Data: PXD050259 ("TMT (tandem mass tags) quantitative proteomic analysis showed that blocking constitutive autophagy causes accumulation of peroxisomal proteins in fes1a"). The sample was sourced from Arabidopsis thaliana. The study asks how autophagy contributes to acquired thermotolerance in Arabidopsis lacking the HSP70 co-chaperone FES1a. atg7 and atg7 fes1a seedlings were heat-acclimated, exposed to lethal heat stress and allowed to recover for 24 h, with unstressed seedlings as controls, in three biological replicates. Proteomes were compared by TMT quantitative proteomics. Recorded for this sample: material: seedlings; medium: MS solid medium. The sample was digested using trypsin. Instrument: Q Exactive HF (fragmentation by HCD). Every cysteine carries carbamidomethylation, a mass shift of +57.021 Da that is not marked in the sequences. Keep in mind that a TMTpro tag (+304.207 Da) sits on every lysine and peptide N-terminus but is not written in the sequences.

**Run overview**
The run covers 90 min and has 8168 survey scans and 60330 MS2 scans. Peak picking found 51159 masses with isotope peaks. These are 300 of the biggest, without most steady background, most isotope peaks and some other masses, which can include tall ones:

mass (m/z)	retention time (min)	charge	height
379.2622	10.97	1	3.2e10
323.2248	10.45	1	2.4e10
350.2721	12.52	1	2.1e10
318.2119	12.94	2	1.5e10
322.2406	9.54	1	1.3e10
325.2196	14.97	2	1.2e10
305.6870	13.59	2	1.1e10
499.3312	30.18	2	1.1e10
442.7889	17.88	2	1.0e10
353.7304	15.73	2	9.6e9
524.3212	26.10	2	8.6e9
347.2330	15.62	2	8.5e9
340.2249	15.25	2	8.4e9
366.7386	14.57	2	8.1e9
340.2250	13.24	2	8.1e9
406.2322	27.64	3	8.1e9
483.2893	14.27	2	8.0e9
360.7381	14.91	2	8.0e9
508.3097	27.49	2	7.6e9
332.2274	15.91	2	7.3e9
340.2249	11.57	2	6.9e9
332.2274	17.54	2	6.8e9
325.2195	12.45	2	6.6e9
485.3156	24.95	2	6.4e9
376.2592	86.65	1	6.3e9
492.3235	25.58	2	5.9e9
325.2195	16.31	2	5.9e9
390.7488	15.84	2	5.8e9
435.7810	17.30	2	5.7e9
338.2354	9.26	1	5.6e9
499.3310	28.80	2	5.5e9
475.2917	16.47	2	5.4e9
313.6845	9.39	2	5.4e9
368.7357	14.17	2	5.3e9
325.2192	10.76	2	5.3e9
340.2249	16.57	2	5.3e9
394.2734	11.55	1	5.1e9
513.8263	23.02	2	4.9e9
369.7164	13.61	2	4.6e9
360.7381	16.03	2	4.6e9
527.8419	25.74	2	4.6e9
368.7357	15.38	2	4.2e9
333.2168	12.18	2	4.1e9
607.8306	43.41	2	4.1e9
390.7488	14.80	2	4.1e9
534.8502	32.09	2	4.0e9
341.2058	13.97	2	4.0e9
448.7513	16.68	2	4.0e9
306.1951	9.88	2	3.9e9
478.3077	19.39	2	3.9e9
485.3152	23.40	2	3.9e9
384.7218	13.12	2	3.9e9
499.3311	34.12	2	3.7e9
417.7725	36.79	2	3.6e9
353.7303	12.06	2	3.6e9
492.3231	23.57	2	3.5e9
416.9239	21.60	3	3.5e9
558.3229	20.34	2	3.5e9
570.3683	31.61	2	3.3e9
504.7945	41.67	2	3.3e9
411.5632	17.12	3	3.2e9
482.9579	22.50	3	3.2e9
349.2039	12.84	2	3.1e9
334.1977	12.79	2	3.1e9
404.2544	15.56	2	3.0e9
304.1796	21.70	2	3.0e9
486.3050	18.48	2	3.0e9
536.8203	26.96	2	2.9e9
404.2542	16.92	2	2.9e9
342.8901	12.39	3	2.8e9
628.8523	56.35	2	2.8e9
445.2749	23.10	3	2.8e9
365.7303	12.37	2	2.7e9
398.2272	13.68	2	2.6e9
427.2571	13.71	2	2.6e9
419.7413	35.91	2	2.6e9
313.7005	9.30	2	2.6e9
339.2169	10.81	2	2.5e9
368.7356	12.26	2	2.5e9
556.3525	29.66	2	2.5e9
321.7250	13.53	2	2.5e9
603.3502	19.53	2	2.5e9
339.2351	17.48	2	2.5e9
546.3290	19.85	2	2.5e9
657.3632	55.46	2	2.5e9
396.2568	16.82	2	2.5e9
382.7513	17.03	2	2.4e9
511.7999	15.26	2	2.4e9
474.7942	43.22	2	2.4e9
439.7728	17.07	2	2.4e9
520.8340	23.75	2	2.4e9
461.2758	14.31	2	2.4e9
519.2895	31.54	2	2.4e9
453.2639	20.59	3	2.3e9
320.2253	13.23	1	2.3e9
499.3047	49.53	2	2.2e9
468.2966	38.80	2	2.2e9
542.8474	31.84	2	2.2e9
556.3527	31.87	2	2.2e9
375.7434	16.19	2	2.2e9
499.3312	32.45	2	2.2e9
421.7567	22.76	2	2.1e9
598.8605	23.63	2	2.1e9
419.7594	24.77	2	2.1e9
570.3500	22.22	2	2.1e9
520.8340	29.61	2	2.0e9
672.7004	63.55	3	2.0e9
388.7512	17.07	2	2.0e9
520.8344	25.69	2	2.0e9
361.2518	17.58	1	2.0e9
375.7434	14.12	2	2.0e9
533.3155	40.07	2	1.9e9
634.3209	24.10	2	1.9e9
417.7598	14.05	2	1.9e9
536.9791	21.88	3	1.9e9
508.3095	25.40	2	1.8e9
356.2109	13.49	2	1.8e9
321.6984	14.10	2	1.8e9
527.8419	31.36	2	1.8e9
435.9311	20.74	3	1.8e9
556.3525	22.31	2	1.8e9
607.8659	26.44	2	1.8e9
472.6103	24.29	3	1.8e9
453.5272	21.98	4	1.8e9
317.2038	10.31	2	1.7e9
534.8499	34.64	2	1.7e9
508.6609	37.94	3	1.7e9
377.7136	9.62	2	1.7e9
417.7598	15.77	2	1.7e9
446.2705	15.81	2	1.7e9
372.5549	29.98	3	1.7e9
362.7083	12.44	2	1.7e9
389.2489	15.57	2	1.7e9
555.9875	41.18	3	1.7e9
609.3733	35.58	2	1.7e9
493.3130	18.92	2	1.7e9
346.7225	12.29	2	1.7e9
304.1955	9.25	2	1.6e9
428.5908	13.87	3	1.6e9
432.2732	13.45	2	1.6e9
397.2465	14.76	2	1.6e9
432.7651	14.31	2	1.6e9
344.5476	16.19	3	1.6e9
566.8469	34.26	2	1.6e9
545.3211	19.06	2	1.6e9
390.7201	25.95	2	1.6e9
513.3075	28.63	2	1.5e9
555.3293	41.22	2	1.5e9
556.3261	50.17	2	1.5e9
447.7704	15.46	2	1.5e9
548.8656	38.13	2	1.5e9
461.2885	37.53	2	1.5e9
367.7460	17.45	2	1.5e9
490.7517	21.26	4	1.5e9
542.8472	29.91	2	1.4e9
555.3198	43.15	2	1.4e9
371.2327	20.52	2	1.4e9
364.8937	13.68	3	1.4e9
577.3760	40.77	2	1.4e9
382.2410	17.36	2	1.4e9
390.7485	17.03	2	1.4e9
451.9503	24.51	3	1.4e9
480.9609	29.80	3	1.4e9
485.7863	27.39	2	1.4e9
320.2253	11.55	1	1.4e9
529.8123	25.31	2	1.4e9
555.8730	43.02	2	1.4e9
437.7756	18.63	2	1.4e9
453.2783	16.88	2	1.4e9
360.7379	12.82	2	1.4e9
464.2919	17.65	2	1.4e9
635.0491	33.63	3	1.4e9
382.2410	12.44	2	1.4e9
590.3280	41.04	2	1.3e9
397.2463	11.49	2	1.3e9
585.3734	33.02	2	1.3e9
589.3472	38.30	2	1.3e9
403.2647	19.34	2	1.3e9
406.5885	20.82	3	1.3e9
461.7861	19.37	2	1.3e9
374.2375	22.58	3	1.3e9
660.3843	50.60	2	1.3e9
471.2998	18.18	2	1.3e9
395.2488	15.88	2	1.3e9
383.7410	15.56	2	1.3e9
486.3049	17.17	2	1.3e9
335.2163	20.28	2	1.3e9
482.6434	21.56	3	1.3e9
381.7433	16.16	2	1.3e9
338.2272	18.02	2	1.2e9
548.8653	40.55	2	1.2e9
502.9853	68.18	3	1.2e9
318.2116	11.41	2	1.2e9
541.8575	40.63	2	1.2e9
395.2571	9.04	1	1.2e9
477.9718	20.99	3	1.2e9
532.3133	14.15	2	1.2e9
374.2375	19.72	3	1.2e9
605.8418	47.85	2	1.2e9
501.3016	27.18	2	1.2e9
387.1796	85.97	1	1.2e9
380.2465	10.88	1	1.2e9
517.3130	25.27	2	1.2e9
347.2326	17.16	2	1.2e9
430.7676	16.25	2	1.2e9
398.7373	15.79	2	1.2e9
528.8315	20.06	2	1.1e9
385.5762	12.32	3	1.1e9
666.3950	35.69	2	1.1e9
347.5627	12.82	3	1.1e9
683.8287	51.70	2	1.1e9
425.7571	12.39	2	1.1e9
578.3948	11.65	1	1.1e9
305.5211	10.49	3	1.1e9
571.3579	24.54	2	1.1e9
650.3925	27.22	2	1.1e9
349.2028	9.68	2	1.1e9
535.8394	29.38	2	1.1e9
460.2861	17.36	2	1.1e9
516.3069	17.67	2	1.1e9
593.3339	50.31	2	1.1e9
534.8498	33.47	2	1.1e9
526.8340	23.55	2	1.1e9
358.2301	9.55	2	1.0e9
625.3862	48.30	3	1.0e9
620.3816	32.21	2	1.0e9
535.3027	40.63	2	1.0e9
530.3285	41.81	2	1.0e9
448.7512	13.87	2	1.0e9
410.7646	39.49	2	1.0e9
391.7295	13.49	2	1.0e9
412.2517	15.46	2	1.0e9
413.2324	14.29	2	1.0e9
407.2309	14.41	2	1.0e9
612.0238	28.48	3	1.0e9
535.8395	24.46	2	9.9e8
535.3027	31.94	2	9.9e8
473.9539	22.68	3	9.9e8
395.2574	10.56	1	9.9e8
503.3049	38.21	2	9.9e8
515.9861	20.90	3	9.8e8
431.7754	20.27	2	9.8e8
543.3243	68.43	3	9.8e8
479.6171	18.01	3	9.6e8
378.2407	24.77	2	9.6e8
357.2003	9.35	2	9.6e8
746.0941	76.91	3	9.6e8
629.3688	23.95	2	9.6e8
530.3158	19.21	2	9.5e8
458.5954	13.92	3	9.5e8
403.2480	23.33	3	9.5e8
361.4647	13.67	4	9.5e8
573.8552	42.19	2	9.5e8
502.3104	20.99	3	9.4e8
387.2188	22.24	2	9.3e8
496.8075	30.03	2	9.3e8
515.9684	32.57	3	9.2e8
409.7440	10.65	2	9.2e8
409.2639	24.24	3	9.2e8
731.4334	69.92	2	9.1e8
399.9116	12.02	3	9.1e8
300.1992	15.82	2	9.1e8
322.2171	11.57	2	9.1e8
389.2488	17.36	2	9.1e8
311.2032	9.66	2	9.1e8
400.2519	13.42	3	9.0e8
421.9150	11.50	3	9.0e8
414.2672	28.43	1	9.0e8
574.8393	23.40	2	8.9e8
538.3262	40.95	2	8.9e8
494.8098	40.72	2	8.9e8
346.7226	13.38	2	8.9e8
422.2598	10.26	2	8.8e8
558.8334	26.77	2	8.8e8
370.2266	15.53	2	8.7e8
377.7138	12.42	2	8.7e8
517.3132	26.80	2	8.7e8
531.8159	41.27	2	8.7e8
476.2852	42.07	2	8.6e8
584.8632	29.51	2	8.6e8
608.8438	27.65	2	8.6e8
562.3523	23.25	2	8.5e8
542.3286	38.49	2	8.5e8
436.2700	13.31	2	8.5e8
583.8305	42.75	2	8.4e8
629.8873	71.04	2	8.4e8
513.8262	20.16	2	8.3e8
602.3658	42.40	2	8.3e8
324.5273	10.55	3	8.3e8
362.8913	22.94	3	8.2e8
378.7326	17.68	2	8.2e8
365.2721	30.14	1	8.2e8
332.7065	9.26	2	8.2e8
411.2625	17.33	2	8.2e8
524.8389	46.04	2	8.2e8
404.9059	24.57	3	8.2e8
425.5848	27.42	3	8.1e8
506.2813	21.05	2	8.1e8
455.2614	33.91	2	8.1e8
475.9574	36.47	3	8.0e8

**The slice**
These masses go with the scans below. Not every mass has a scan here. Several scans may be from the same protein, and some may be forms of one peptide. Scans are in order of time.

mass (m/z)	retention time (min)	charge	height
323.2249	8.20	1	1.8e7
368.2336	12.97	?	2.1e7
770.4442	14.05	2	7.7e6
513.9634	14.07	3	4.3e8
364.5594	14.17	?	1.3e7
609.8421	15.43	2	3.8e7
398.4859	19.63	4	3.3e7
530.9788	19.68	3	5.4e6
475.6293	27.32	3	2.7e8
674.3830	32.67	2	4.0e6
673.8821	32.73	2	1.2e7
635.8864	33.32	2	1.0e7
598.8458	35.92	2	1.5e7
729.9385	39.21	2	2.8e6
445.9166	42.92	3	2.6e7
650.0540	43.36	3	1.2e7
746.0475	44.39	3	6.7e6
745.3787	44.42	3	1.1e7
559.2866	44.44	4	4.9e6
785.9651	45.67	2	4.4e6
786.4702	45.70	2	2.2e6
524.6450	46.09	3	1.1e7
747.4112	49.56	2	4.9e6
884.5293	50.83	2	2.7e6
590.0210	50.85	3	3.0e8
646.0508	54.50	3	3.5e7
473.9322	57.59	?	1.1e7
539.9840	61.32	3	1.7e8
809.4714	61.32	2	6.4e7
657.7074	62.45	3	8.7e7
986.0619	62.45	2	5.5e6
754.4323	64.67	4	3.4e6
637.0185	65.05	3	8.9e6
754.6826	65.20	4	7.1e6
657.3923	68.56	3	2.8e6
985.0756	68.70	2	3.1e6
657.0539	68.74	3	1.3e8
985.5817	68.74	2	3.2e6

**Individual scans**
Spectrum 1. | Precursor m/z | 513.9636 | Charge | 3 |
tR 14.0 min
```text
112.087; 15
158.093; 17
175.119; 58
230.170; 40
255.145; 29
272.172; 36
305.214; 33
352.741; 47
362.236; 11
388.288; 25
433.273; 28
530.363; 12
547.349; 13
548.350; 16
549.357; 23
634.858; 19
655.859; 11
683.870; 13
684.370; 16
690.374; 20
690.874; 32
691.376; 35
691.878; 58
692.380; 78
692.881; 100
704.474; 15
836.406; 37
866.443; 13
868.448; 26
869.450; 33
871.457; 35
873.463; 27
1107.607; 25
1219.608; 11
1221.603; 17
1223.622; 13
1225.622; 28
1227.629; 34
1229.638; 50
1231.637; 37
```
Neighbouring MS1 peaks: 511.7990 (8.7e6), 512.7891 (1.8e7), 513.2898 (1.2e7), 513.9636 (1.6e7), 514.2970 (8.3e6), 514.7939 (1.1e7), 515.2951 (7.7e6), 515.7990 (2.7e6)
Best hit: QSGGSDKPR
How sure: 99%
Protein: Polyprotein of EF-Ts, chloroplastic (PETs, Q9SZD6)
Fragment matches:
immonium R-NH3: 112.087
y1-NH3: 158.093
y1: 175.119
y2-NH3: 255.145
y2: 272.172
cleaved tag: 305.214
y3++: 352.741
b1: 433.273
b7++: 634.858
y3: 704.474
b6: 836.406
y8: 1107.607

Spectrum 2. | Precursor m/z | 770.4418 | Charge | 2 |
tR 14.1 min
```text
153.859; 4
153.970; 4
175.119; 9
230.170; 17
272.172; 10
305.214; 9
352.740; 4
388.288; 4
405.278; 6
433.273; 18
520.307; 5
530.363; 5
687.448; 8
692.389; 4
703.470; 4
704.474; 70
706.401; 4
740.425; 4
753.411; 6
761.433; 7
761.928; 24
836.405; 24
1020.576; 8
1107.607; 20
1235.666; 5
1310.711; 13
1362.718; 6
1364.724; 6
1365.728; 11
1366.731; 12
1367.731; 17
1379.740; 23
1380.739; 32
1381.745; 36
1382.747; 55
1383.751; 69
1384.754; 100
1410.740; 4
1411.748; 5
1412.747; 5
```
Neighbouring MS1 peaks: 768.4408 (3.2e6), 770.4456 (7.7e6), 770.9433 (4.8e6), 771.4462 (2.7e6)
Same neutral mass as scan 1, in a different charge state and at about the same time. Recurring here: that scan's b1, b6, y1, y2, y3 and y8.
Best hit: QSGGSDKPR
How sure: 99%
Protein: Polyprotein of EF-Ts, chloroplastic (PETs, Q9SZD6)
Fragment matches:
y1: 175.119
y2: 272.172
cleaved tag: 305.214
a1: 405.278
b1: 433.273
b2: 520.307
y3-NH3: 687.448
internal-GSDK: 692.389
y3: 704.474
parent-H2O++: 761.433
parent-NH3++: 761.928
b6: 836.405
y7: 1020.576
y8: 1107.607

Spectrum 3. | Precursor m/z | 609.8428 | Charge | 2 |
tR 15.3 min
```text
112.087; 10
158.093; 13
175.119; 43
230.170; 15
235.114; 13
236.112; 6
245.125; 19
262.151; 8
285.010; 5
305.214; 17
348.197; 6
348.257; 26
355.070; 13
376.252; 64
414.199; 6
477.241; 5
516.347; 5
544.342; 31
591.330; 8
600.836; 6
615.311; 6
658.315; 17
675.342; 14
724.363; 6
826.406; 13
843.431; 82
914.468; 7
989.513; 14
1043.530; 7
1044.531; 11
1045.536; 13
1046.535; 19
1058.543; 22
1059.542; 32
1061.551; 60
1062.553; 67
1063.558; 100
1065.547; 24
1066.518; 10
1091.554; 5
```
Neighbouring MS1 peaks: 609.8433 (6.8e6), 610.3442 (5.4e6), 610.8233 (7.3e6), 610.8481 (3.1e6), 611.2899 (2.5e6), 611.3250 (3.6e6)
Best hit: APAPTSQSR
How sure: 99%
Protein: Polyprotein of EF-Ts, chloroplastic (PETs, Q9SZD6)
Fragment matches:
immonium R-NH3: 112.087
y1-NH3: 158.093
y1: 175.119
y2-NH3: 245.125
y2: 262.151
cleaved tag: 305.214
a1: 348.257
b1: 376.252
internal-PTSQ: 414.199
y4: 477.241
a3: 516.347
b3: 544.342
parent-H2O++: 600.836
y6-NH3: 658.315
y6: 675.342
y8-NH3: 826.406
y8: 843.431

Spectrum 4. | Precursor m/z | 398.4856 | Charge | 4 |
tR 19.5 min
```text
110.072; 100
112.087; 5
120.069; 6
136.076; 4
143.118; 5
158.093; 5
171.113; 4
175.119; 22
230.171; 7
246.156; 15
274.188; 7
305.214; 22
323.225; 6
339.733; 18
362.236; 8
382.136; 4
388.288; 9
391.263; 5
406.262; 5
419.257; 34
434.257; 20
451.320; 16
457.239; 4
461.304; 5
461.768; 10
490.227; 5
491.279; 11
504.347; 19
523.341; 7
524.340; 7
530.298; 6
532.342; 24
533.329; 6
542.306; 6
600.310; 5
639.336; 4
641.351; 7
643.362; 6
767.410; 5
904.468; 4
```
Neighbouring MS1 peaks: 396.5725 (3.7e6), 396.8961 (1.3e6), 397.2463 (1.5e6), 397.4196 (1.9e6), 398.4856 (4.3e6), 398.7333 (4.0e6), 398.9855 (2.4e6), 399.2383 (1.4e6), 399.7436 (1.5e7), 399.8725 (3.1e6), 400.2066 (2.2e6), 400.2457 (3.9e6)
Best hit: GGLHEDARK
How sure: 99%
Protein: Pentatricopeptide repeat-containing protein At1g74850, chloroplastic (PTAC2, Q9S7Q2)
Fragment matches:
immonium H: 110.072
immonium R-NH3: 112.087
internal-GL-CO: 143.118
internal-GL: 171.113
cleaved tag: 305.214
y3++: 339.733
b1: 362.236
internal-HED: 382.136
a2: 391.263
b2: 419.257
y1: 451.320
b6++: 457.239
y5++: 461.768
a3: 504.347
y6++: 530.298
b3: 532.342

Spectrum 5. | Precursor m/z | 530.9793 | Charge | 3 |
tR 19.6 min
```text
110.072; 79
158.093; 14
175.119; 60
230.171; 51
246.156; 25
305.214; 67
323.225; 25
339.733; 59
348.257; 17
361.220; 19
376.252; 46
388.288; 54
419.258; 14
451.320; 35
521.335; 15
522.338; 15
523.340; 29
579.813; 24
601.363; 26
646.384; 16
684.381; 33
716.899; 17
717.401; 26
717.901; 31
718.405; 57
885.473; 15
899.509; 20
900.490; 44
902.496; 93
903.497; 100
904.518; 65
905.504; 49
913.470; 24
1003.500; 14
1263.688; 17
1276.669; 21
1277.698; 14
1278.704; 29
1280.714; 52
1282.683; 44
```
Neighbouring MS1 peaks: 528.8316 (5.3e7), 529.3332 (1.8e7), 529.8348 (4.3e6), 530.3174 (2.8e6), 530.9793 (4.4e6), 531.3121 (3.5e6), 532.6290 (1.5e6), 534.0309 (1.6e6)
Same neutral mass as scan 4, in a different charge state and at about the same time. Recurring here: that scan's b2, y1 and y3++.
Best hit: GGLHEDARK
How sure: 90%
Protein: Pentatricopeptide repeat-containing protein At1g74850, chloroplastic (PTAC2, Q9S7Q2)
Fragment matches:
immonium H: 110.072
cleaved tag: 305.214
y3++: 339.733
b2: 419.258
y1: 451.320
a6: 885.473
y5-H2O: 904.518
y5-NH3: 905.504
b6: 913.470

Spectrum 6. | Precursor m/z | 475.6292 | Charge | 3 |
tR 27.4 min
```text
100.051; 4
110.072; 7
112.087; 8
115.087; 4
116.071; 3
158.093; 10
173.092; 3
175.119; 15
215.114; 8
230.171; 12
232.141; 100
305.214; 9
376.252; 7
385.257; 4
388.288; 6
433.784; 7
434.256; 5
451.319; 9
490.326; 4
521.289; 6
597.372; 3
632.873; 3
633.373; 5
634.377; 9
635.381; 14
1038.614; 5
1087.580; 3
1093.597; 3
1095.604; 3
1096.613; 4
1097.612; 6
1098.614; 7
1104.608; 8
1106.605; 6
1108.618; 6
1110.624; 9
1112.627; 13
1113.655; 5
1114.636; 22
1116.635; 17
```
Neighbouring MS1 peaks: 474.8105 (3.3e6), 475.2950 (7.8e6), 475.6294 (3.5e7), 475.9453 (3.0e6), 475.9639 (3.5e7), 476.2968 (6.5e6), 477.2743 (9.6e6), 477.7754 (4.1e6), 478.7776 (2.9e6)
Best hit: EKIVDGR
How sure: 99%
Protein: Polyprotein of EF-Ts, chloroplastic (PETs, Q9SZD6)
Fragment matches:
immonium R-NH3: 112.087
y1-NH3: 158.093
y1: 175.119
y2-NH3: 215.114
y2: 232.141
cleaved tag: 305.214
b2++: 433.784
b1: 434.256
b3++: 490.326
b5++: 597.372

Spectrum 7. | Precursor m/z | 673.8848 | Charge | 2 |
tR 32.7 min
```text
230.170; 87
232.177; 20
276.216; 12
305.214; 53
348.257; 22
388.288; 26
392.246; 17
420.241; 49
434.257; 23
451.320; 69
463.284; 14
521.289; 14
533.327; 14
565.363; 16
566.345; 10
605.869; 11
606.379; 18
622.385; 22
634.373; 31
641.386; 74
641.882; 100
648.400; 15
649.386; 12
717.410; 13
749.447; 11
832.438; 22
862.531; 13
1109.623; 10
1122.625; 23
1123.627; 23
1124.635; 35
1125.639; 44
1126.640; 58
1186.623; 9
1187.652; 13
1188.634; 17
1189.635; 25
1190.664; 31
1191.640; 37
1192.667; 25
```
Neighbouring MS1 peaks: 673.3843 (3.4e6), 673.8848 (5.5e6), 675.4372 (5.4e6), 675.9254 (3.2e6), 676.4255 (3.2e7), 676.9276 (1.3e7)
Best hit: none found

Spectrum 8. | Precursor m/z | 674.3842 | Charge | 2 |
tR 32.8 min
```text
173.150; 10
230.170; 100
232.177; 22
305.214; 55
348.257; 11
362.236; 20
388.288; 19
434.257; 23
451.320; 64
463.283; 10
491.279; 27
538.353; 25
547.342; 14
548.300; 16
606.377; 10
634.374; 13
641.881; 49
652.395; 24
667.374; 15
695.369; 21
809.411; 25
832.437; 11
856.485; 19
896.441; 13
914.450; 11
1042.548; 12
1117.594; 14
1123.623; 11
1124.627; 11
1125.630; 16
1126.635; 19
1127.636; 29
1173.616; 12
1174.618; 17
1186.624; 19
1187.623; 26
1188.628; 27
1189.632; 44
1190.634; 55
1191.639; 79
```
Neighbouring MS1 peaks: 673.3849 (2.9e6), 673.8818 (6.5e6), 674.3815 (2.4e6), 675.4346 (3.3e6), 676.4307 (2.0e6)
Best hit: GEGFNSK with an M+1 precursor
How sure: 99%
Protein: Polyprotein of EF-Ts, chloroplastic (PETs, Q9SZD6)
Fragment matches:
cleaved tag: 305.214
b1: 362.236
y1: 451.320
a2: 463.283
b2: 491.279
y2: 538.353
b3: 548.300
y3: 652.395
a4: 667.374
b4: 695.369
b5: 809.411
y5: 856.485
b6: 896.441

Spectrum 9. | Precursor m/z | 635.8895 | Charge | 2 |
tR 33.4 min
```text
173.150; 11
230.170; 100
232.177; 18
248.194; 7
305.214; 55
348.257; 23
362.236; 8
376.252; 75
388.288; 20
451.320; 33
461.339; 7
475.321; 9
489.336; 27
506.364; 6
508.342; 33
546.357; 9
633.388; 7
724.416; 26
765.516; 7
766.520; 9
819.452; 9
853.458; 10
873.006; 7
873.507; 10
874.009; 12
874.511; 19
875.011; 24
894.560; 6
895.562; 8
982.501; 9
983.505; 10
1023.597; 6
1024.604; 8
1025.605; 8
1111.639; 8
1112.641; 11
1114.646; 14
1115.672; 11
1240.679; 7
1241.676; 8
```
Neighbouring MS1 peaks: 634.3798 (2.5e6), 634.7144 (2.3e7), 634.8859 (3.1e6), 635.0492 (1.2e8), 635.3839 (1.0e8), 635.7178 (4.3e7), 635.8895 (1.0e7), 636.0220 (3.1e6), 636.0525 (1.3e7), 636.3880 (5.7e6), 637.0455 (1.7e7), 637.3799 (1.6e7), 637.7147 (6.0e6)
Best hit: GLASADK with an M+1 precursor
How sure: 60%
Lower-ranked matches: something unlisted (40%)
Protein: Polyprotein of EF-Ts, chloroplastic (PETs, Q9SZD6), if the peptide is right
Fragment matches:
cleaved tag: 305.214
b1: 362.236
y1: 451.320
b2: 475.321
b3: 546.357
b4: 633.388
y4: 724.416
b6: 819.452

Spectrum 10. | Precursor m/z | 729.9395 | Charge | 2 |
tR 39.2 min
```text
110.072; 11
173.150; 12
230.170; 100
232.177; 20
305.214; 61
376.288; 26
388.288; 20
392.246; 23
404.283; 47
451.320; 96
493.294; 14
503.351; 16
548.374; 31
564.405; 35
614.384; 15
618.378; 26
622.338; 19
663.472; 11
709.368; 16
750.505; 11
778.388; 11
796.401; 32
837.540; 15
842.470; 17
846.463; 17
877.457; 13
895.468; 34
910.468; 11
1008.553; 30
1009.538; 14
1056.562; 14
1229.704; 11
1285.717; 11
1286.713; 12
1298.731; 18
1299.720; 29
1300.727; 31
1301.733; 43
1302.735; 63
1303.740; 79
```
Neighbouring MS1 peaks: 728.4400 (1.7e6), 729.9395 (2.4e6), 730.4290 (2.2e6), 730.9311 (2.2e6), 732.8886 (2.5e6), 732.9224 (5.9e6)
Best hit: STESSVLK
How sure: 99%
Protein: Dihydrofolate synthetase (DHFS, F4JYE9)
Fragment matches:
cleaved tag: 305.214
b1: 392.246
y1: 451.320
b2: 493.294
y2: 564.405
b3: 622.338
y3: 663.472
b4: 709.368
y4: 750.505
b5-H2O: 778.388
b5: 796.401
y5: 837.540
b6-H2O: 877.457
b6: 895.468
b7: 1008.553

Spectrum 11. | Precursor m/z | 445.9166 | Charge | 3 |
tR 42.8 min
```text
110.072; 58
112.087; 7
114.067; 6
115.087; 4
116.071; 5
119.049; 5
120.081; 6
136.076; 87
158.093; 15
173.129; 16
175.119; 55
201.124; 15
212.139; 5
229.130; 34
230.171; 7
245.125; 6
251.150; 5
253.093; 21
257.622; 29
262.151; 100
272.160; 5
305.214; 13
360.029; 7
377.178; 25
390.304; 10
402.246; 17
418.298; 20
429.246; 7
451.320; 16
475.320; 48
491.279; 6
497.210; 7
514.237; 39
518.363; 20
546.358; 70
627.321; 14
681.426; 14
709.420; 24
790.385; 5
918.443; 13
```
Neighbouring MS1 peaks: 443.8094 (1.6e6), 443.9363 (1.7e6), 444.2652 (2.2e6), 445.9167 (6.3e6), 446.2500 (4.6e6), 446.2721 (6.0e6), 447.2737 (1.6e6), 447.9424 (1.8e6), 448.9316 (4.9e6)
Best hit: IGAYIHDSR
How sure: 99%
Protein: Polyprotein of EF-Ts, chloroplastic (PETs, Q9SZD6)
Fragment matches:
immonium H: 110.072
immonium R-NH3: 112.087
immonium Y: 136.076
y1-NH3: 158.093
y1: 175.119
y2-NH3: 245.125
internal-IH: 251.150
internal-HD: 253.093
y4++: 257.622
y2: 262.151
cleaved tag: 305.214
y3: 377.178
a1: 390.304
b1: 418.298
b2: 475.320
y4-NH3: 497.210
y4: 514.237
a3: 518.363
b3: 546.358
y5: 627.321
a4: 681.426
b4: 709.420
y6: 790.385
y8: 918.443

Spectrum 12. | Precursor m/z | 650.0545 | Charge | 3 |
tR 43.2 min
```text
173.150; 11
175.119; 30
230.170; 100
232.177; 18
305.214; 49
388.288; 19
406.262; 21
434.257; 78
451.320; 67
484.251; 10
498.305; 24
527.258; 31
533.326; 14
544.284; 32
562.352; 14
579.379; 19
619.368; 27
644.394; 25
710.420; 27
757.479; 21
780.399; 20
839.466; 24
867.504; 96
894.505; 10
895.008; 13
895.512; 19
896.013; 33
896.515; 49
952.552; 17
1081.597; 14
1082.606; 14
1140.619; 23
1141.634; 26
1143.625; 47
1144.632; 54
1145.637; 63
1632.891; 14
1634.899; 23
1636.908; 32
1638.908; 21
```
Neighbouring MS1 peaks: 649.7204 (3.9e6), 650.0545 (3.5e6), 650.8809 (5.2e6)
Best hit: EKEIEMQK with an M+1 precursor
How sure: 99%
Protein: Polyprotein of EF-Ts, chloroplastic (PETs, Q9SZD6)
Fragment matches:
cleaved tag: 305.214
a1: 406.262
b1: 434.257
y1: 451.320
b3++: 498.305
y2-NH3: 562.352
y2: 579.379
b5++: 619.368
y3: 710.420
y4: 839.466
y5: 952.552
y6: 1081.597
y6 iso1: 1082.606

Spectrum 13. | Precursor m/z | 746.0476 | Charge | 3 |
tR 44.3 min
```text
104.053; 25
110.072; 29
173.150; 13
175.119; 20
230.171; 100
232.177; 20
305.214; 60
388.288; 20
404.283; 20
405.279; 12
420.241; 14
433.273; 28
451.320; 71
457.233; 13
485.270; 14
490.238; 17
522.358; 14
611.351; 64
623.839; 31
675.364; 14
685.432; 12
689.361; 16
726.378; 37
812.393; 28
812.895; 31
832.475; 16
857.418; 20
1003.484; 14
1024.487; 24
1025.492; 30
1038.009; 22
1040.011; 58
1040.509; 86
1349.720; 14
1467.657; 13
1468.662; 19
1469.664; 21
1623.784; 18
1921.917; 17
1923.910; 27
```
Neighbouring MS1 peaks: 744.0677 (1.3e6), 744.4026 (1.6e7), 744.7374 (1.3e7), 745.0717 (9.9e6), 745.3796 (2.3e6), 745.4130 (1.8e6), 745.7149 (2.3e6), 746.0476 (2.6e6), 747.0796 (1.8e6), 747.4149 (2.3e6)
Best hit: QLREETGAGMMDCK with an M+2 precursor
How sure: 90%
Protein: Polyprotein of EF-Ts, chloroplastic (PETs, Q9SZD6)
Fragment matches:
immonium M: 104.053
cleaved tag: 305.214
a1: 405.279
b1: 433.273
y1: 451.320
y2: 611.351
b9++: 623.839
b3-NH3: 685.432
b10++: 689.361
y3: 726.378
b12++: 812.393
b12++ iso1: 812.895
y4: 857.418
b12: 1623.784

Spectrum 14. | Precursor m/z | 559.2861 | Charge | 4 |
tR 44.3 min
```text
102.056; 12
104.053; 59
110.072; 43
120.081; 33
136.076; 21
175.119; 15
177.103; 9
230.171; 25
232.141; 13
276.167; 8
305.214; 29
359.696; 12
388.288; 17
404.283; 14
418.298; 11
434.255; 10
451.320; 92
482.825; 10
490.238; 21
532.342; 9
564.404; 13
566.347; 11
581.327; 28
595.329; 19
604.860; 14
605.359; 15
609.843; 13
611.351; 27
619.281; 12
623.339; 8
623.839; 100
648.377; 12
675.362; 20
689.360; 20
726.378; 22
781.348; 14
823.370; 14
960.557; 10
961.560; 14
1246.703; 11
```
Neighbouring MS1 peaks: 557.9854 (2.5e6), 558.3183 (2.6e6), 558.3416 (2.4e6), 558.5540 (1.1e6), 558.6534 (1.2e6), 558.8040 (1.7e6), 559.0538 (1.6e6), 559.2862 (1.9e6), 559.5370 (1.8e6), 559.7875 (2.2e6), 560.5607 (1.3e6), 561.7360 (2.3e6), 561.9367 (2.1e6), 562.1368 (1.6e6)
Best hit: QLREETGAGMMDCK
How sure: 98%
Protein: Polyprotein of EF-Ts, chloroplastic (PETs, Q9SZD6)
Fragment matches:
immonium E: 102.056
immonium M: 104.053
cleaved tag: 305.214
y1: 451.320
b8++: 595.329
y2: 611.351
b9++: 623.839
b10++: 689.360
y3: 726.378

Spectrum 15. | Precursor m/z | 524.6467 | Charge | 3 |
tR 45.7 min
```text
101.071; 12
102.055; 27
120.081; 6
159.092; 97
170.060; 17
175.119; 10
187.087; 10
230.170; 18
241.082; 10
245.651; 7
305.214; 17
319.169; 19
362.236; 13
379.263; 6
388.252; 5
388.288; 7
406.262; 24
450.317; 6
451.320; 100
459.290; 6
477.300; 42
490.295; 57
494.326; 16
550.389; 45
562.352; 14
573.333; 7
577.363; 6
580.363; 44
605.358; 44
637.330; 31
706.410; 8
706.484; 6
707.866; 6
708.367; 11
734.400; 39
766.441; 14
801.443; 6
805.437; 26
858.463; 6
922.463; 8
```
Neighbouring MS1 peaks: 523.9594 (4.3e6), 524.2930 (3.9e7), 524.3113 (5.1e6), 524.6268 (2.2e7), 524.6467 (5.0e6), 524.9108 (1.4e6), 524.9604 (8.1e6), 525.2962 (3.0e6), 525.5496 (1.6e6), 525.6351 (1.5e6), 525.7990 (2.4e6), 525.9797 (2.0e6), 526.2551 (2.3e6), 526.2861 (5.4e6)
Best hit: GQM(ox)LDGVVK with an M+1 precursor
How sure: 99%
Protein: Polyprotein of EF-Ts, chloroplastic (PETs, Q9SZD6)
Fragment matches:
immonium Q: 101.071
cleaved tag: 305.214
b1: 362.236
y1: 451.320
y6-NH3++: 459.290
b2: 490.295
y2: 550.389
b3-CH4SO: 573.333
b3: 637.330
y4: 706.484
b5-CH4SO: 801.443
b6-CH4SO: 858.463
b6: 922.463

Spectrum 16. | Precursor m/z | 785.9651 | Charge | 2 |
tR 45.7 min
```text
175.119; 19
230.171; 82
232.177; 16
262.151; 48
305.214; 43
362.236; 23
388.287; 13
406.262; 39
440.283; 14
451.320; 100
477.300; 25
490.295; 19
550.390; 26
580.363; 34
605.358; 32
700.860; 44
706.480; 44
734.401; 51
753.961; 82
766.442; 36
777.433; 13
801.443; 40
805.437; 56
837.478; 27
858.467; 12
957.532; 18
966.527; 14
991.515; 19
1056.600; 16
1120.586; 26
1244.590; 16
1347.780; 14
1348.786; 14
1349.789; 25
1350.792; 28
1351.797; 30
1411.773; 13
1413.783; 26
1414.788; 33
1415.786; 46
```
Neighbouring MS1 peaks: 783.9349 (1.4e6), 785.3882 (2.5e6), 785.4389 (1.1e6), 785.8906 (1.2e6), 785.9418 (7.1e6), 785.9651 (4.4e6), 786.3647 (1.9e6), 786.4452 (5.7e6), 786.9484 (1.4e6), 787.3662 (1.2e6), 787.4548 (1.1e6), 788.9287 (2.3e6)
Best hit: GQM(ox)LDGVVK
How sure: 90%
Protein: Polyprotein of EF-Ts, chloroplastic (PETs, Q9SZD6)
Fragment matches:
cleaved tag: 305.214
b1: 362.236
y1: 451.320
b2: 490.295
y2: 550.390
y4: 706.480
parent-CH4SO++: 753.961
b5-CH4SO: 801.443
b6-CH4SO: 858.467
b7-CH4SO: 957.532
b8-CH4SO: 1056.600
Likely interfering peptide: TAQEAWEK/2 at m/z 785.94, with b2 477.300, y2 580.363, b3 605.358, b4 734.401, y3 766.442, b5 805.437, y4 837.478, y5 966.527, b6 991.515

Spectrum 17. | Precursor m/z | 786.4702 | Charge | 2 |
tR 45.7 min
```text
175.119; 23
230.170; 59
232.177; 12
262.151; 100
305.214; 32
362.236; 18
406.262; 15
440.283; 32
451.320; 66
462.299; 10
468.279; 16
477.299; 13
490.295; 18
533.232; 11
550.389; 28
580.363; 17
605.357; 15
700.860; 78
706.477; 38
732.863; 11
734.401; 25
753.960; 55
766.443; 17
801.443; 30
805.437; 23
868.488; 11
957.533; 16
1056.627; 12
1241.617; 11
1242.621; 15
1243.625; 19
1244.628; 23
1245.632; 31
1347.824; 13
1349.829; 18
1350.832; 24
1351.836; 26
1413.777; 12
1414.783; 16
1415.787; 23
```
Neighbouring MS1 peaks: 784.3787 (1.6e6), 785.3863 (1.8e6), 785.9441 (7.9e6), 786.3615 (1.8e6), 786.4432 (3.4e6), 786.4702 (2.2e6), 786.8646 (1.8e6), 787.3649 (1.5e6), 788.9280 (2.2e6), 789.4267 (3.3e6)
Best hit: GQM(ox)LDGVVK with an M+1 precursor
How sure: 90%
Protein: Polyprotein of EF-Ts, chloroplastic (PETs, Q9SZD6)
Fragment matches:
cleaved tag: 305.214
b1: 362.236
y1: 451.320
a2: 462.299
b2: 490.295
y2: 550.389
y4: 706.477
parent-CH4SO++: 753.960
b5-CH4SO: 801.443
b7-CH4SO: 957.533

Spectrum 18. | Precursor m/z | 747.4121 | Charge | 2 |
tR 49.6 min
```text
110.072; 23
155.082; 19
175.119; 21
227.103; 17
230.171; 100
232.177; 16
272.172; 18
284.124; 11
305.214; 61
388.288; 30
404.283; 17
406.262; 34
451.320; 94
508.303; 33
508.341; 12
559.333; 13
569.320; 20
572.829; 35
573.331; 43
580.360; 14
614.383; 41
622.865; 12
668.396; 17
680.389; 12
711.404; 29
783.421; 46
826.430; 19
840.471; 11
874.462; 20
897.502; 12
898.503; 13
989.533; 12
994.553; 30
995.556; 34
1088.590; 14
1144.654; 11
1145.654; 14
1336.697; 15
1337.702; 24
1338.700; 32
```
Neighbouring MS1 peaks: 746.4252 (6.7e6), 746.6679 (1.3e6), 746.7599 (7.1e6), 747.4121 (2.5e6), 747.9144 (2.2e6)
Best hit: TYVDMEK
How sure: 99%
Protein: Pentatricopeptide repeat-containing protein At1g74850, chloroplastic (PTAC2, Q9S7Q2)
Fragment matches:
cleaved tag: 305.214
b1: 406.262
y1: 451.320
b2: 569.320
y2: 580.360
b3: 668.396
y3: 711.404
b4: 783.421
y4: 826.430

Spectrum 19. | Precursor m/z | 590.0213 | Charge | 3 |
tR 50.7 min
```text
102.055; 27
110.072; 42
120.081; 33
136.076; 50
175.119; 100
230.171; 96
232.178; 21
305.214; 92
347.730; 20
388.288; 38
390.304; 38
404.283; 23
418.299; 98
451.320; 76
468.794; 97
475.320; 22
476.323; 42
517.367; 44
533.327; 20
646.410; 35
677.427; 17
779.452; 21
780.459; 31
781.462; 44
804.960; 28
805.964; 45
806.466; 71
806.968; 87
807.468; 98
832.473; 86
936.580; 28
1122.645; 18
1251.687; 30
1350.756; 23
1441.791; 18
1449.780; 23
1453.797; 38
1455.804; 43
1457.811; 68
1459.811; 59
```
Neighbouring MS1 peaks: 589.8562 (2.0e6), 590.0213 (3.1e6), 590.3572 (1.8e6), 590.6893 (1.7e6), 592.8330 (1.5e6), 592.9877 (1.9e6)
Best hit: LVEADIESKR
How sure: 99%
Protein: Polyprotein of EF-Ts, chloroplastic (PETs, Q9SZD6)
Fragment matches:
immonium E: 102.055
y1: 175.119
cleaved tag: 305.214
y3++: 347.730
a1: 390.304
b1: 418.299
y5++: 468.794
b2: 517.367
b3: 646.410
y3-NH3: 677.427
y4-NH3: 806.466
b5: 832.473
y5: 936.580
y7: 1122.645
y8: 1251.687
y9: 1350.756

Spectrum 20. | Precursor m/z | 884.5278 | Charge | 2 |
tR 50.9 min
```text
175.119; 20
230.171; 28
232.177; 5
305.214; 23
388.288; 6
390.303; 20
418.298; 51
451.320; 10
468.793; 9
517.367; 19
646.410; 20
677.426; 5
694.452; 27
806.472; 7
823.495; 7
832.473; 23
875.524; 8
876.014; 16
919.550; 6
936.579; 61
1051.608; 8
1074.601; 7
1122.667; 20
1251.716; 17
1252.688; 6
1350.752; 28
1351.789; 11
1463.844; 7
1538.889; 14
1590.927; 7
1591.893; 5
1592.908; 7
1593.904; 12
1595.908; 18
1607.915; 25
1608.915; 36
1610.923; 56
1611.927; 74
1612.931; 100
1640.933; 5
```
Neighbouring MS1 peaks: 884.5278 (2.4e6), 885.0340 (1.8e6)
The same neutral mass as scan 19, at another charge and at about the same time. Recurring here: that scan's b1, b2, b3, b5, y1, y5, y5++ and y9.
Best hit: LVEADIESKR
How sure: 99%
Protein: Polyprotein of EF-Ts, chloroplastic (PETs, Q9SZD6)
Fragment matches:
y1: 175.119
cleaved tag: 305.214
a1: 390.303
b1: 418.298
y5++: 468.793
b2: 517.367
b3: 646.410
y3-NH3: 677.426
y3: 694.452
y4-NH3: 806.472
y4: 823.495
b5: 832.473
parent-H2O++: 875.524
parent-NH3++: 876.014
y5-NH3: 919.550
y5: 936.579
y6: 1051.608
b7: 1074.601
y9: 1350.752

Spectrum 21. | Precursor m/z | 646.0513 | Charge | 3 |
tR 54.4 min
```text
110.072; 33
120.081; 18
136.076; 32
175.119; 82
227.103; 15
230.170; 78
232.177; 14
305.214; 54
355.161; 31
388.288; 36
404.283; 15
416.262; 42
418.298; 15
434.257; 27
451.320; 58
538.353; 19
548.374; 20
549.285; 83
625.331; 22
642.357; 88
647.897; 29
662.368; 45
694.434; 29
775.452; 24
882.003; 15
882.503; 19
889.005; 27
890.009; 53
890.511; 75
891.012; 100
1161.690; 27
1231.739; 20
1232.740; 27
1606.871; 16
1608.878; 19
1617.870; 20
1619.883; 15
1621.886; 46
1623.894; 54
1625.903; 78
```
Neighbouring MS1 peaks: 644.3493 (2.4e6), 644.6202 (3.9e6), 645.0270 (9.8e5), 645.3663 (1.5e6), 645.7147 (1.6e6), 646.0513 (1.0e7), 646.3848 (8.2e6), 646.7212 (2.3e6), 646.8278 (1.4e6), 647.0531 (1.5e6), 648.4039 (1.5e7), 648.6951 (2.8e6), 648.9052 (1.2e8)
Best hit: EDLLSKPEQIR
How sure: 99%
Protein: Polyprotein of EF-Ts, chloroplastic (PETs, Q9SZD6)
Fragment matches:
y1: 175.119
cleaved tag: 305.214
internal-PEQ: 355.161
y3: 416.262
b1: 434.257
b2: 549.285
y5-NH3: 625.331
y5: 642.357
b6++: 647.897
b3: 662.368
y9++: 694.434
b4: 775.452
y7: 1161.690

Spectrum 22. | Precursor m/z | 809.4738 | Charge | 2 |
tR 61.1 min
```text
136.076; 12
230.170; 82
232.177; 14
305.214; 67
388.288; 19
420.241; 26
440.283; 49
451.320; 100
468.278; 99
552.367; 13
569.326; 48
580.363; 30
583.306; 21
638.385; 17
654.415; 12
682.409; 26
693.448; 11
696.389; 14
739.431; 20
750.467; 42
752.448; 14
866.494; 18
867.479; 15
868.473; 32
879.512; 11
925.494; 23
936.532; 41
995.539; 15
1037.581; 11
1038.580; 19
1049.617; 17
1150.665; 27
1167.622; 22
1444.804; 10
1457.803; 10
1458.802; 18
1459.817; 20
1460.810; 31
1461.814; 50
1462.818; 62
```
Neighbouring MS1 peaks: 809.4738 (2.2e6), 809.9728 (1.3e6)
Best hit: YTLGEGLEK
How sure: 99%
Protein: Polyprotein of EF-Ts, chloroplastic (PETs, Q9SZD6)
Fragment matches:
immonium Y: 136.076
cleaved tag: 305.214
a1: 440.283
y1: 451.320
b1: 468.278
b2: 569.326
y2: 580.363
a3: 654.415
b3: 682.409
y3: 693.448
b4: 739.431
y4: 750.467
b5: 868.473
y5: 879.512
b6: 925.494
y6: 936.532
b7: 1038.580
y7: 1049.617
y8: 1150.665
b8: 1167.622

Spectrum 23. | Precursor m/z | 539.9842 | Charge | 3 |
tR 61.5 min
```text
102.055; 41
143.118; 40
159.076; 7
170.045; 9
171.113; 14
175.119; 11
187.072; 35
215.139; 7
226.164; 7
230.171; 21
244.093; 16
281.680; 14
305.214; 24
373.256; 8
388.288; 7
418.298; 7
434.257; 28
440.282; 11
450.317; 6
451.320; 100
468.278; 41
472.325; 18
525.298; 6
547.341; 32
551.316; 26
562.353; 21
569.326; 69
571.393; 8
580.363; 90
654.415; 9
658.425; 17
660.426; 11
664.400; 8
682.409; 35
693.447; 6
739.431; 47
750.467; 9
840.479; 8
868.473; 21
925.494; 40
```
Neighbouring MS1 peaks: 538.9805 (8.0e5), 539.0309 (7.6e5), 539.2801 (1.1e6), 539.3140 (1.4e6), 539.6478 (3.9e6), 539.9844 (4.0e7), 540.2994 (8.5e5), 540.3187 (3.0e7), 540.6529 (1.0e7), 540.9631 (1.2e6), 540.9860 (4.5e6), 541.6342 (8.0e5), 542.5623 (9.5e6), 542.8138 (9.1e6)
The same neutral mass as scan 22, in a different charge state and at about the same time. Shared peaks include that scan's b3, b4, b5, b6, y1, y2, y3 and y4.
Best hit: YTLGEGLEK
How sure: 99%
Protein: Polyprotein of EF-Ts, chloroplastic (PETs, Q9SZD6)
Fragment matches:
immonium E: 102.055
internal-LG-CO: 143.118
internal-GE-CO: 159.076
internal-LG: 171.113
internal-GE: 187.072
internal-TL: 215.139
y1++: 226.164
internal-GEG: 244.093
y2-H2O++: 281.680
cleaved tag: 305.214
a1: 440.282
y1: 451.320
b1: 468.278
b2-H2O: 551.316
y2-H2O: 562.353
b2: 569.326
y2: 580.363
a3: 654.415
b3-H2O: 664.400
b3: 682.409
y3: 693.447
b4: 739.431
y4: 750.467
a5: 840.479
b5: 868.473
b6: 925.494

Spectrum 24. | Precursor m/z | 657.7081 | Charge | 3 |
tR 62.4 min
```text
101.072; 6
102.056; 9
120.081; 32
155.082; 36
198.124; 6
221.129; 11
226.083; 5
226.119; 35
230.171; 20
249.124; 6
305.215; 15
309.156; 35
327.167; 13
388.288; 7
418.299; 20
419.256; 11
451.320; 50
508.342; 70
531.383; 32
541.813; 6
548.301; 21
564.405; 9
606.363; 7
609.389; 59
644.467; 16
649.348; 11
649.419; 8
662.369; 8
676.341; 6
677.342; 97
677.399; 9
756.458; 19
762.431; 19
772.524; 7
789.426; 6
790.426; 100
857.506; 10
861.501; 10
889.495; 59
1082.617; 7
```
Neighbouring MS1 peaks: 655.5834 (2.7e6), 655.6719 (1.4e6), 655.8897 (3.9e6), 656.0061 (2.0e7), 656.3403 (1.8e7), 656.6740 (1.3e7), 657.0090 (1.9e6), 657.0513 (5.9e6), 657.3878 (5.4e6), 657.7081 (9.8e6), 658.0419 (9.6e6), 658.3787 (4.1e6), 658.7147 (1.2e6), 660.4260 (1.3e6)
Best hit: NEELVPGATFTGK
How sure: 99%
Protein: Polyprotein of EF-Ts, chloroplastic (PETs, Q9SZD6)
Fragment matches:
immonium E: 102.056
immonium F: 120.081
internal-PG: 155.082
internal-TF-CO: 221.129
internal-PGA: 226.119
internal-TF: 249.124
cleaved tag: 305.215
internal-PGAT: 327.167
b1: 419.256
y1: 451.320
y2: 508.342
y8++: 541.813
b2: 548.301
y3: 609.389
a3: 649.348
b3: 677.342
y4: 756.458
a4: 762.431
b4: 790.426
y5: 857.506
a5: 861.501
b5: 889.495
y8: 1082.617

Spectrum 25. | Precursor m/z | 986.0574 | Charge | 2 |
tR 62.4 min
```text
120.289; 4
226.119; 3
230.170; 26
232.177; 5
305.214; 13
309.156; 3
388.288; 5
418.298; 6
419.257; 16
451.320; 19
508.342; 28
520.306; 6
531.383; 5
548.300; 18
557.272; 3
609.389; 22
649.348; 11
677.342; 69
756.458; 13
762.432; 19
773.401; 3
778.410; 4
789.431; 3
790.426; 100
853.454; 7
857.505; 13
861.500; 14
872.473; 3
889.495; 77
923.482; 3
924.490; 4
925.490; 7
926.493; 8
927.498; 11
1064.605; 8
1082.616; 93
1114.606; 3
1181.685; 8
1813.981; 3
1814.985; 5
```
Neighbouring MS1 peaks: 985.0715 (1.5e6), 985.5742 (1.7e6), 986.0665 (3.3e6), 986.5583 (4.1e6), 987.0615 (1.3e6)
The same neutral mass as scan 24, in a different charge state and at about the same time. The peaks in common include that scan's b4, b5, y1, y2, y3, y4, y5 and y8.
Best hit: NEELVPGATFTGK
How sure: 99%
Protein: Polyprotein of EF-Ts, chloroplastic (PETs, Q9SZD6)
Fragment matches:
internal-PGA: 226.119
cleaved tag: 305.214
b1: 419.257
y1: 451.320
y2: 508.342
a2: 520.306
b2: 548.300
y3: 609.389
a3: 649.348
b3: 677.342
y4: 756.458
a4: 762.432
b4-NH3: 773.401
b4: 790.426
y5: 857.505
a5: 861.500
b5-NH3: 872.473
b5: 889.495
y8-H2O: 1064.605
y8: 1082.616
b8: 1114.606
y9: 1181.685

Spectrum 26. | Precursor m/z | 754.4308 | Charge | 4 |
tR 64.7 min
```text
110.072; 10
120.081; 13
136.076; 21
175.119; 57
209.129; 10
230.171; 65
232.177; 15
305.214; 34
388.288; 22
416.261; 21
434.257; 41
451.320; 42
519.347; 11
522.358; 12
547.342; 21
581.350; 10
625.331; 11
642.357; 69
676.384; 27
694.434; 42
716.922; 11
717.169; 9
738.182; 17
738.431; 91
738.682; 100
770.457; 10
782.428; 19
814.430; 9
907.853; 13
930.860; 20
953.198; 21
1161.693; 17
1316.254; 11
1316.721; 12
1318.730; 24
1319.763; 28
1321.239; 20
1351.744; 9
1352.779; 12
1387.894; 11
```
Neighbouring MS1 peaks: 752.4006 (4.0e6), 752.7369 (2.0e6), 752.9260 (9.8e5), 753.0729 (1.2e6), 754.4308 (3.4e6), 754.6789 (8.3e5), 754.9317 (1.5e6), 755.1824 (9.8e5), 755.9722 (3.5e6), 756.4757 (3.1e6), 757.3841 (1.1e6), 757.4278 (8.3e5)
Compared with scan 21, the neutral mass is about 1078.56 Da heavier. Recurring here: scan 21's b1, y1, y3, y5, y7 and y9++.
Best hit: EIEM(ox)QKEDLLSKPEQIR
How sure: 99%
Protein: Polyprotein of EF-Ts, chloroplastic (PETs, Q9SZD6)
Fragment matches:
y1: 175.119
cleaved tag: 305.214
y3: 416.261
b1: 434.257
a2: 519.347
b2: 547.342
y7++: 581.350
y5-NH3: 625.331
y5: 642.357
b3: 676.384
y9++: 694.434
parent-CH4SO++++: 738.431
parent-CH4SO++++ iso1: 738.682
b8++: 814.430
y7: 1161.693

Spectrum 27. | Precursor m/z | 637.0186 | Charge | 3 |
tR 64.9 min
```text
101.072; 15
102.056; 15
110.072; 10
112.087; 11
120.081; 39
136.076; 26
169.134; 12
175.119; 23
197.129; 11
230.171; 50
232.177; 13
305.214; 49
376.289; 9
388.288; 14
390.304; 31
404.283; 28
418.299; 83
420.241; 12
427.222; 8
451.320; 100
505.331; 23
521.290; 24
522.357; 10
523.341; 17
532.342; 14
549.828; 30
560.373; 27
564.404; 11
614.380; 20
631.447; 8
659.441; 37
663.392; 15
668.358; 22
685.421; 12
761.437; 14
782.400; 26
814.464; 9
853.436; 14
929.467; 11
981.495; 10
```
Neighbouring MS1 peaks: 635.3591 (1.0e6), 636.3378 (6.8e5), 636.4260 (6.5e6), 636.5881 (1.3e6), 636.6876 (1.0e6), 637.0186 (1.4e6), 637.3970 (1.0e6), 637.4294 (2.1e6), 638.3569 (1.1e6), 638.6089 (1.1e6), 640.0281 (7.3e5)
Best hit: DTFNAQIEAYK with an M+1 precursor
How sure: 99%
Protein: Pentatricopeptide repeat-containing protein At1g74850, chloroplastic (PTAC2, Q9S7Q2)
Fragment matches:
immonium Q: 101.072
immonium E: 102.056
immonium F: 120.081
immonium Y: 136.076
cleaved tag: 305.214
b1: 420.241
y1: 451.320
b2: 521.290
y2: 614.380
b3: 668.358
y3: 685.421
b4: 782.400
y4: 814.464
b5: 853.436
b6: 981.495

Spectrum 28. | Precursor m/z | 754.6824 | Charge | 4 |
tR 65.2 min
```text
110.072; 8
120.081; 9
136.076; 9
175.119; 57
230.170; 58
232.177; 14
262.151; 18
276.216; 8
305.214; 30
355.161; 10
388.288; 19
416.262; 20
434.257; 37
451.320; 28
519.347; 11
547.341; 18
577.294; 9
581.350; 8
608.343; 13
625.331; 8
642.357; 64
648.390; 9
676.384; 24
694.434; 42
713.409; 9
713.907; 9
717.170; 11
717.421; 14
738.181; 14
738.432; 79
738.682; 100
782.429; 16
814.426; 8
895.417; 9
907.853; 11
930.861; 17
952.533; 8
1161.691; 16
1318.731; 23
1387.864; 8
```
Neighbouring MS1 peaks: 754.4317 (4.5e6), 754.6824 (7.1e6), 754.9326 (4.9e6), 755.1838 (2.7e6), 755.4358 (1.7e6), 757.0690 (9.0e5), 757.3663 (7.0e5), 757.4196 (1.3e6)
Best hit: EIEM(ox)QKEDLLSKPEQIR with an M+1 precursor
How sure: 99%
Protein: Polyprotein of EF-Ts, chloroplastic (PETs, Q9SZD6)
Fragment matches:
y1: 175.119
cleaved tag: 305.214
internal-PEQ: 355.161
y3: 416.262
b1: 434.257
a2: 519.347
b2: 547.341
y7++: 581.350
y5-NH3: 625.331
y5: 642.357
a3: 648.390
b3: 676.384
y9++: 694.434
parent-CH4SO++++: 738.432
parent-CH4SO++++ iso1: 738.682
b8++: 814.426
y7: 1161.691
y9: 1387.864

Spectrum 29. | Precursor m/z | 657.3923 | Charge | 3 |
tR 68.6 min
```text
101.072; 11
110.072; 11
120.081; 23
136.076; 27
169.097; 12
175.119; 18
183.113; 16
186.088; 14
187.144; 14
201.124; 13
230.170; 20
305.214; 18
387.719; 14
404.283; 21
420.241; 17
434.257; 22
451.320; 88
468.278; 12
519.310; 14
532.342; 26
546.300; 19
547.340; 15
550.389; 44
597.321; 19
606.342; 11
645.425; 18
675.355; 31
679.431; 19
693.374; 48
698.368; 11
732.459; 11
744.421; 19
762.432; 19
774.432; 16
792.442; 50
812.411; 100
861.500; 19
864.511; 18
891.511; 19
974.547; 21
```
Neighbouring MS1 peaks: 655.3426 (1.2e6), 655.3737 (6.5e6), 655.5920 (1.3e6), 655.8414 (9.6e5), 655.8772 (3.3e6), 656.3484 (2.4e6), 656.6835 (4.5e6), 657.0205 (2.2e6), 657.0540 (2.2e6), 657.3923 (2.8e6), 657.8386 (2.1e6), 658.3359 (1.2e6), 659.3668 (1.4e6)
Best hit: DVSSVVTIGQEVK with an M+1 precursor
How sure: 99%
Protein: Polyprotein of EF-Ts, chloroplastic (PETs, Q9SZD6)
Fragment matches:
immonium Q: 101.072
internal-VT-H2O: 183.113
internal-GQ: 186.088
internal-VT: 201.124
cleaved tag: 305.214
b1: 420.241
y1: 451.320
b2: 519.310
y2: 550.389
b3: 606.342
y3: 679.431
b4: 693.374
b5-H2O: 774.432
b5: 792.442
y5: 864.511
b6: 891.511
b7-H2O: 974.547

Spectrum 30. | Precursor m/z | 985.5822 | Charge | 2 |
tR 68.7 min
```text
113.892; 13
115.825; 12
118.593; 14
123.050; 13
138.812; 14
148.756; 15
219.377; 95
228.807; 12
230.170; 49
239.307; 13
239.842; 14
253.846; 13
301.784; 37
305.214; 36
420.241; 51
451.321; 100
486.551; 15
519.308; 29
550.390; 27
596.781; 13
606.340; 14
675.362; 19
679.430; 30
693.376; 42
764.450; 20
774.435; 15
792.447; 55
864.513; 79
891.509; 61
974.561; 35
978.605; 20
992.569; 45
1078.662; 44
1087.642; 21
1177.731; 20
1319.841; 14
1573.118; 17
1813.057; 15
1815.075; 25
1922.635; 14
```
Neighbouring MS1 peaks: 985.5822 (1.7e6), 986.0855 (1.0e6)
Best hit: DVSSVVTIGQEVK with an M+1 precursor
How sure: 99%
Protein: Polyprotein of EF-Ts, chloroplastic (PETs, Q9SZD6)
Fragment matches:
cleaved tag: 305.214
b1: 420.241
y1: 451.321
b2: 519.308
y2: 550.390
b3: 606.340
b4-H2O: 675.362
y3: 679.430
b4: 693.376
a5: 764.450
b5-H2O: 774.435
b5: 792.447
y5: 864.513
b6: 891.509
b7-H2O: 974.561
b7: 992.569
y7: 1078.662
b8-H2O: 1087.642
y8: 1177.731

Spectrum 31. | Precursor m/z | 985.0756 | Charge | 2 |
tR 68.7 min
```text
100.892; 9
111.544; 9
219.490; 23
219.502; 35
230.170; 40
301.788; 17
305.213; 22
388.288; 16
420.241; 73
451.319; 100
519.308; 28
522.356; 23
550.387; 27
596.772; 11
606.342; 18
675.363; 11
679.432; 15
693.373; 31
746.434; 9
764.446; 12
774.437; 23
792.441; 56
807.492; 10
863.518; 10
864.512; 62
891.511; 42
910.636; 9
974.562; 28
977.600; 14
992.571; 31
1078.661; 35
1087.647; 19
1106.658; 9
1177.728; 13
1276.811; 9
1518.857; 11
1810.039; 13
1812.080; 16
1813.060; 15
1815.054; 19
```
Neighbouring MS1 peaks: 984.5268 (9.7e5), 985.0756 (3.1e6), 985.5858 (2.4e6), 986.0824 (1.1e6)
Best hit: DVSSVVTIGQEVK
How sure: 99%
Protein: Polyprotein of EF-Ts, chloroplastic (PETs, Q9SZD6)
Fragment matches:
cleaved tag: 305.213
b1: 420.241
y1: 451.319
b2: 519.308
y2: 550.387
b3: 606.342
b4-H2O: 675.363
y3: 679.432
b4: 693.373
a5: 764.446
b5-H2O: 774.437
b5: 792.441
y4: 807.492
a6: 863.518
y5: 864.512
b6: 891.511
b7-H2O: 974.562
y6: 977.600
b7: 992.571
b8-H2O: 1087.647
y8: 1177.728
b12: 1518.857

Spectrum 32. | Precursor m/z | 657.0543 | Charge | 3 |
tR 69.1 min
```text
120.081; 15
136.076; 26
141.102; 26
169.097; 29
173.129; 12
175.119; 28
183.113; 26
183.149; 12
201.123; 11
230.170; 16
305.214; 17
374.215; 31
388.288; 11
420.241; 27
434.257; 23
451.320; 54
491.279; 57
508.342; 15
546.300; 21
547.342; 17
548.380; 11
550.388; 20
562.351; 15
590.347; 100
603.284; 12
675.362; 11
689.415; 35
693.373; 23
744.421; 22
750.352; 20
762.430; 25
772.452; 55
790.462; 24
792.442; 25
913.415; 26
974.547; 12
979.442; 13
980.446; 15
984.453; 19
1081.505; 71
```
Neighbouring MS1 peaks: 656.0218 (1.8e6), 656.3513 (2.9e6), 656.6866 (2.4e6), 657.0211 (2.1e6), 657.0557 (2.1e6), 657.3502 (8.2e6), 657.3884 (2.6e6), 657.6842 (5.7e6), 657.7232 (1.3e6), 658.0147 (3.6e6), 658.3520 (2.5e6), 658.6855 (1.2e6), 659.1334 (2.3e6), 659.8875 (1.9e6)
The same neutral mass as scan 31, at another charge and at about the same time. Shared peaks include that scan's b1, b4, b5, y1 and y2.
Best hit: DVSSVVTIGQEVK
How sure: 90%
Protein: Polyprotein of EF-Ts, chloroplastic (PETs, Q9SZD6)
Fragment matches:
cleaved tag: 305.214
b1: 420.241
y1: 451.320
y2: 550.388
b4-H2O: 675.362
b4: 693.373
y4-NH3: 790.462
b5: 792.442
b7-H2O: 974.547

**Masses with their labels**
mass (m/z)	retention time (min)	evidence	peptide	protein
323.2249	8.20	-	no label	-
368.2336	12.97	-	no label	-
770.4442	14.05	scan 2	QSGGSDKPR	PETs
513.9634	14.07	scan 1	QSGGSDKPR	PETs
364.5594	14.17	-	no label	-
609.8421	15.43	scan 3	APAPTSQSR	PETs
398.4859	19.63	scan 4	GGLHEDARK	PTAC2
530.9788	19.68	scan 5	GGLHEDARK	PTAC2
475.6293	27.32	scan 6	EKIVDGR	PETs
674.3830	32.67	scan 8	GEGFNSK with an M+1 precursor	PETs
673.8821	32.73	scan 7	no label	-
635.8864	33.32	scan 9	GLASADK with an M+1 precursor (uncertain)	PETs, if the peptide is right
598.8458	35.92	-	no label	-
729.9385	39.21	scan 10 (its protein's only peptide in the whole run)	STESSVLK	DHFS (rests on one peptide)
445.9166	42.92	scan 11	IGAYIHDSR	PETs
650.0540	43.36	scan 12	EKEIEMQK with an M+1 precursor	PETs
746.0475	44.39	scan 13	QLREETGAGMMDCK with an M+2 precursor	PETs
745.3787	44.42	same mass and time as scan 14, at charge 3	QLREETGAGMMDCK	PETs
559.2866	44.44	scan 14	QLREETGAGMMDCK	PETs
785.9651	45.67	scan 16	GQM(ox)LDGVVK	PETs
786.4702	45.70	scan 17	GQM(ox)LDGVVK with an M+1 precursor	PETs
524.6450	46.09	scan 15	GQM(ox)LDGVVK with an M+1 precursor	PETs
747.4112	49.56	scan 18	TYVDMEK	PTAC2
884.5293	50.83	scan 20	LVEADIESKR	PETs
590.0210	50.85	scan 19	LVEADIESKR	PETs
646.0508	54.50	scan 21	EDLLSKPEQIR	PETs
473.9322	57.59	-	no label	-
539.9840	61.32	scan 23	YTLGEGLEK	PETs
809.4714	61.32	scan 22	YTLGEGLEK	PETs
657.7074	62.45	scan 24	NEELVPGATFTGK	PETs
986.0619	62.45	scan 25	NEELVPGATFTGK	PETs
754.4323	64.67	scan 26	EIEM(ox)QKEDLLSKPEQIR	PETs
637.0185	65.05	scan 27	DTFNAQIEAYK with an M+1 precursor	PTAC2
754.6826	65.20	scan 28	EIEM(ox)QKEDLLSKPEQIR with an M+1 precursor	PETs
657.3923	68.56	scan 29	DVSSVVTIGQEVK with an M+1 precursor	PETs
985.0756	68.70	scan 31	DVSSVVTIGQEVK	PETs
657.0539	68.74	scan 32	DVSSVVTIGQEVK	PETs
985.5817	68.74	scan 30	DVSSVVTIGQEVK with an M+1 precursor	PETs

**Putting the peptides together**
- Scans 1, 2, 3, 6, 8, 11, 12, 13, 14, 15, 16, 17, 19, 20, 21, 22, 23, 24, 25, 26, 28, 29, 30, 31 and 32: 14 peptides of Polyprotein of EF-Ts, chloroplastic (PETs, Q9SZD6). These scans cover residues 106-114, 130-142, 175-187, 190-199, 214-222, 238-244, 248-256, 526-539, 577-585, 638-663 and 709-717 of its 953 residues. Scan 9 may belong here too.
- Scans 4, 5, 18 and 27: 3 peptides of Pentatricopeptide repeat-containing protein At1g74850, chloroplastic (PTAC2, Q9S7Q2). These scans cover residues 435-443, 528-538 and 549-555 of its 862 residues.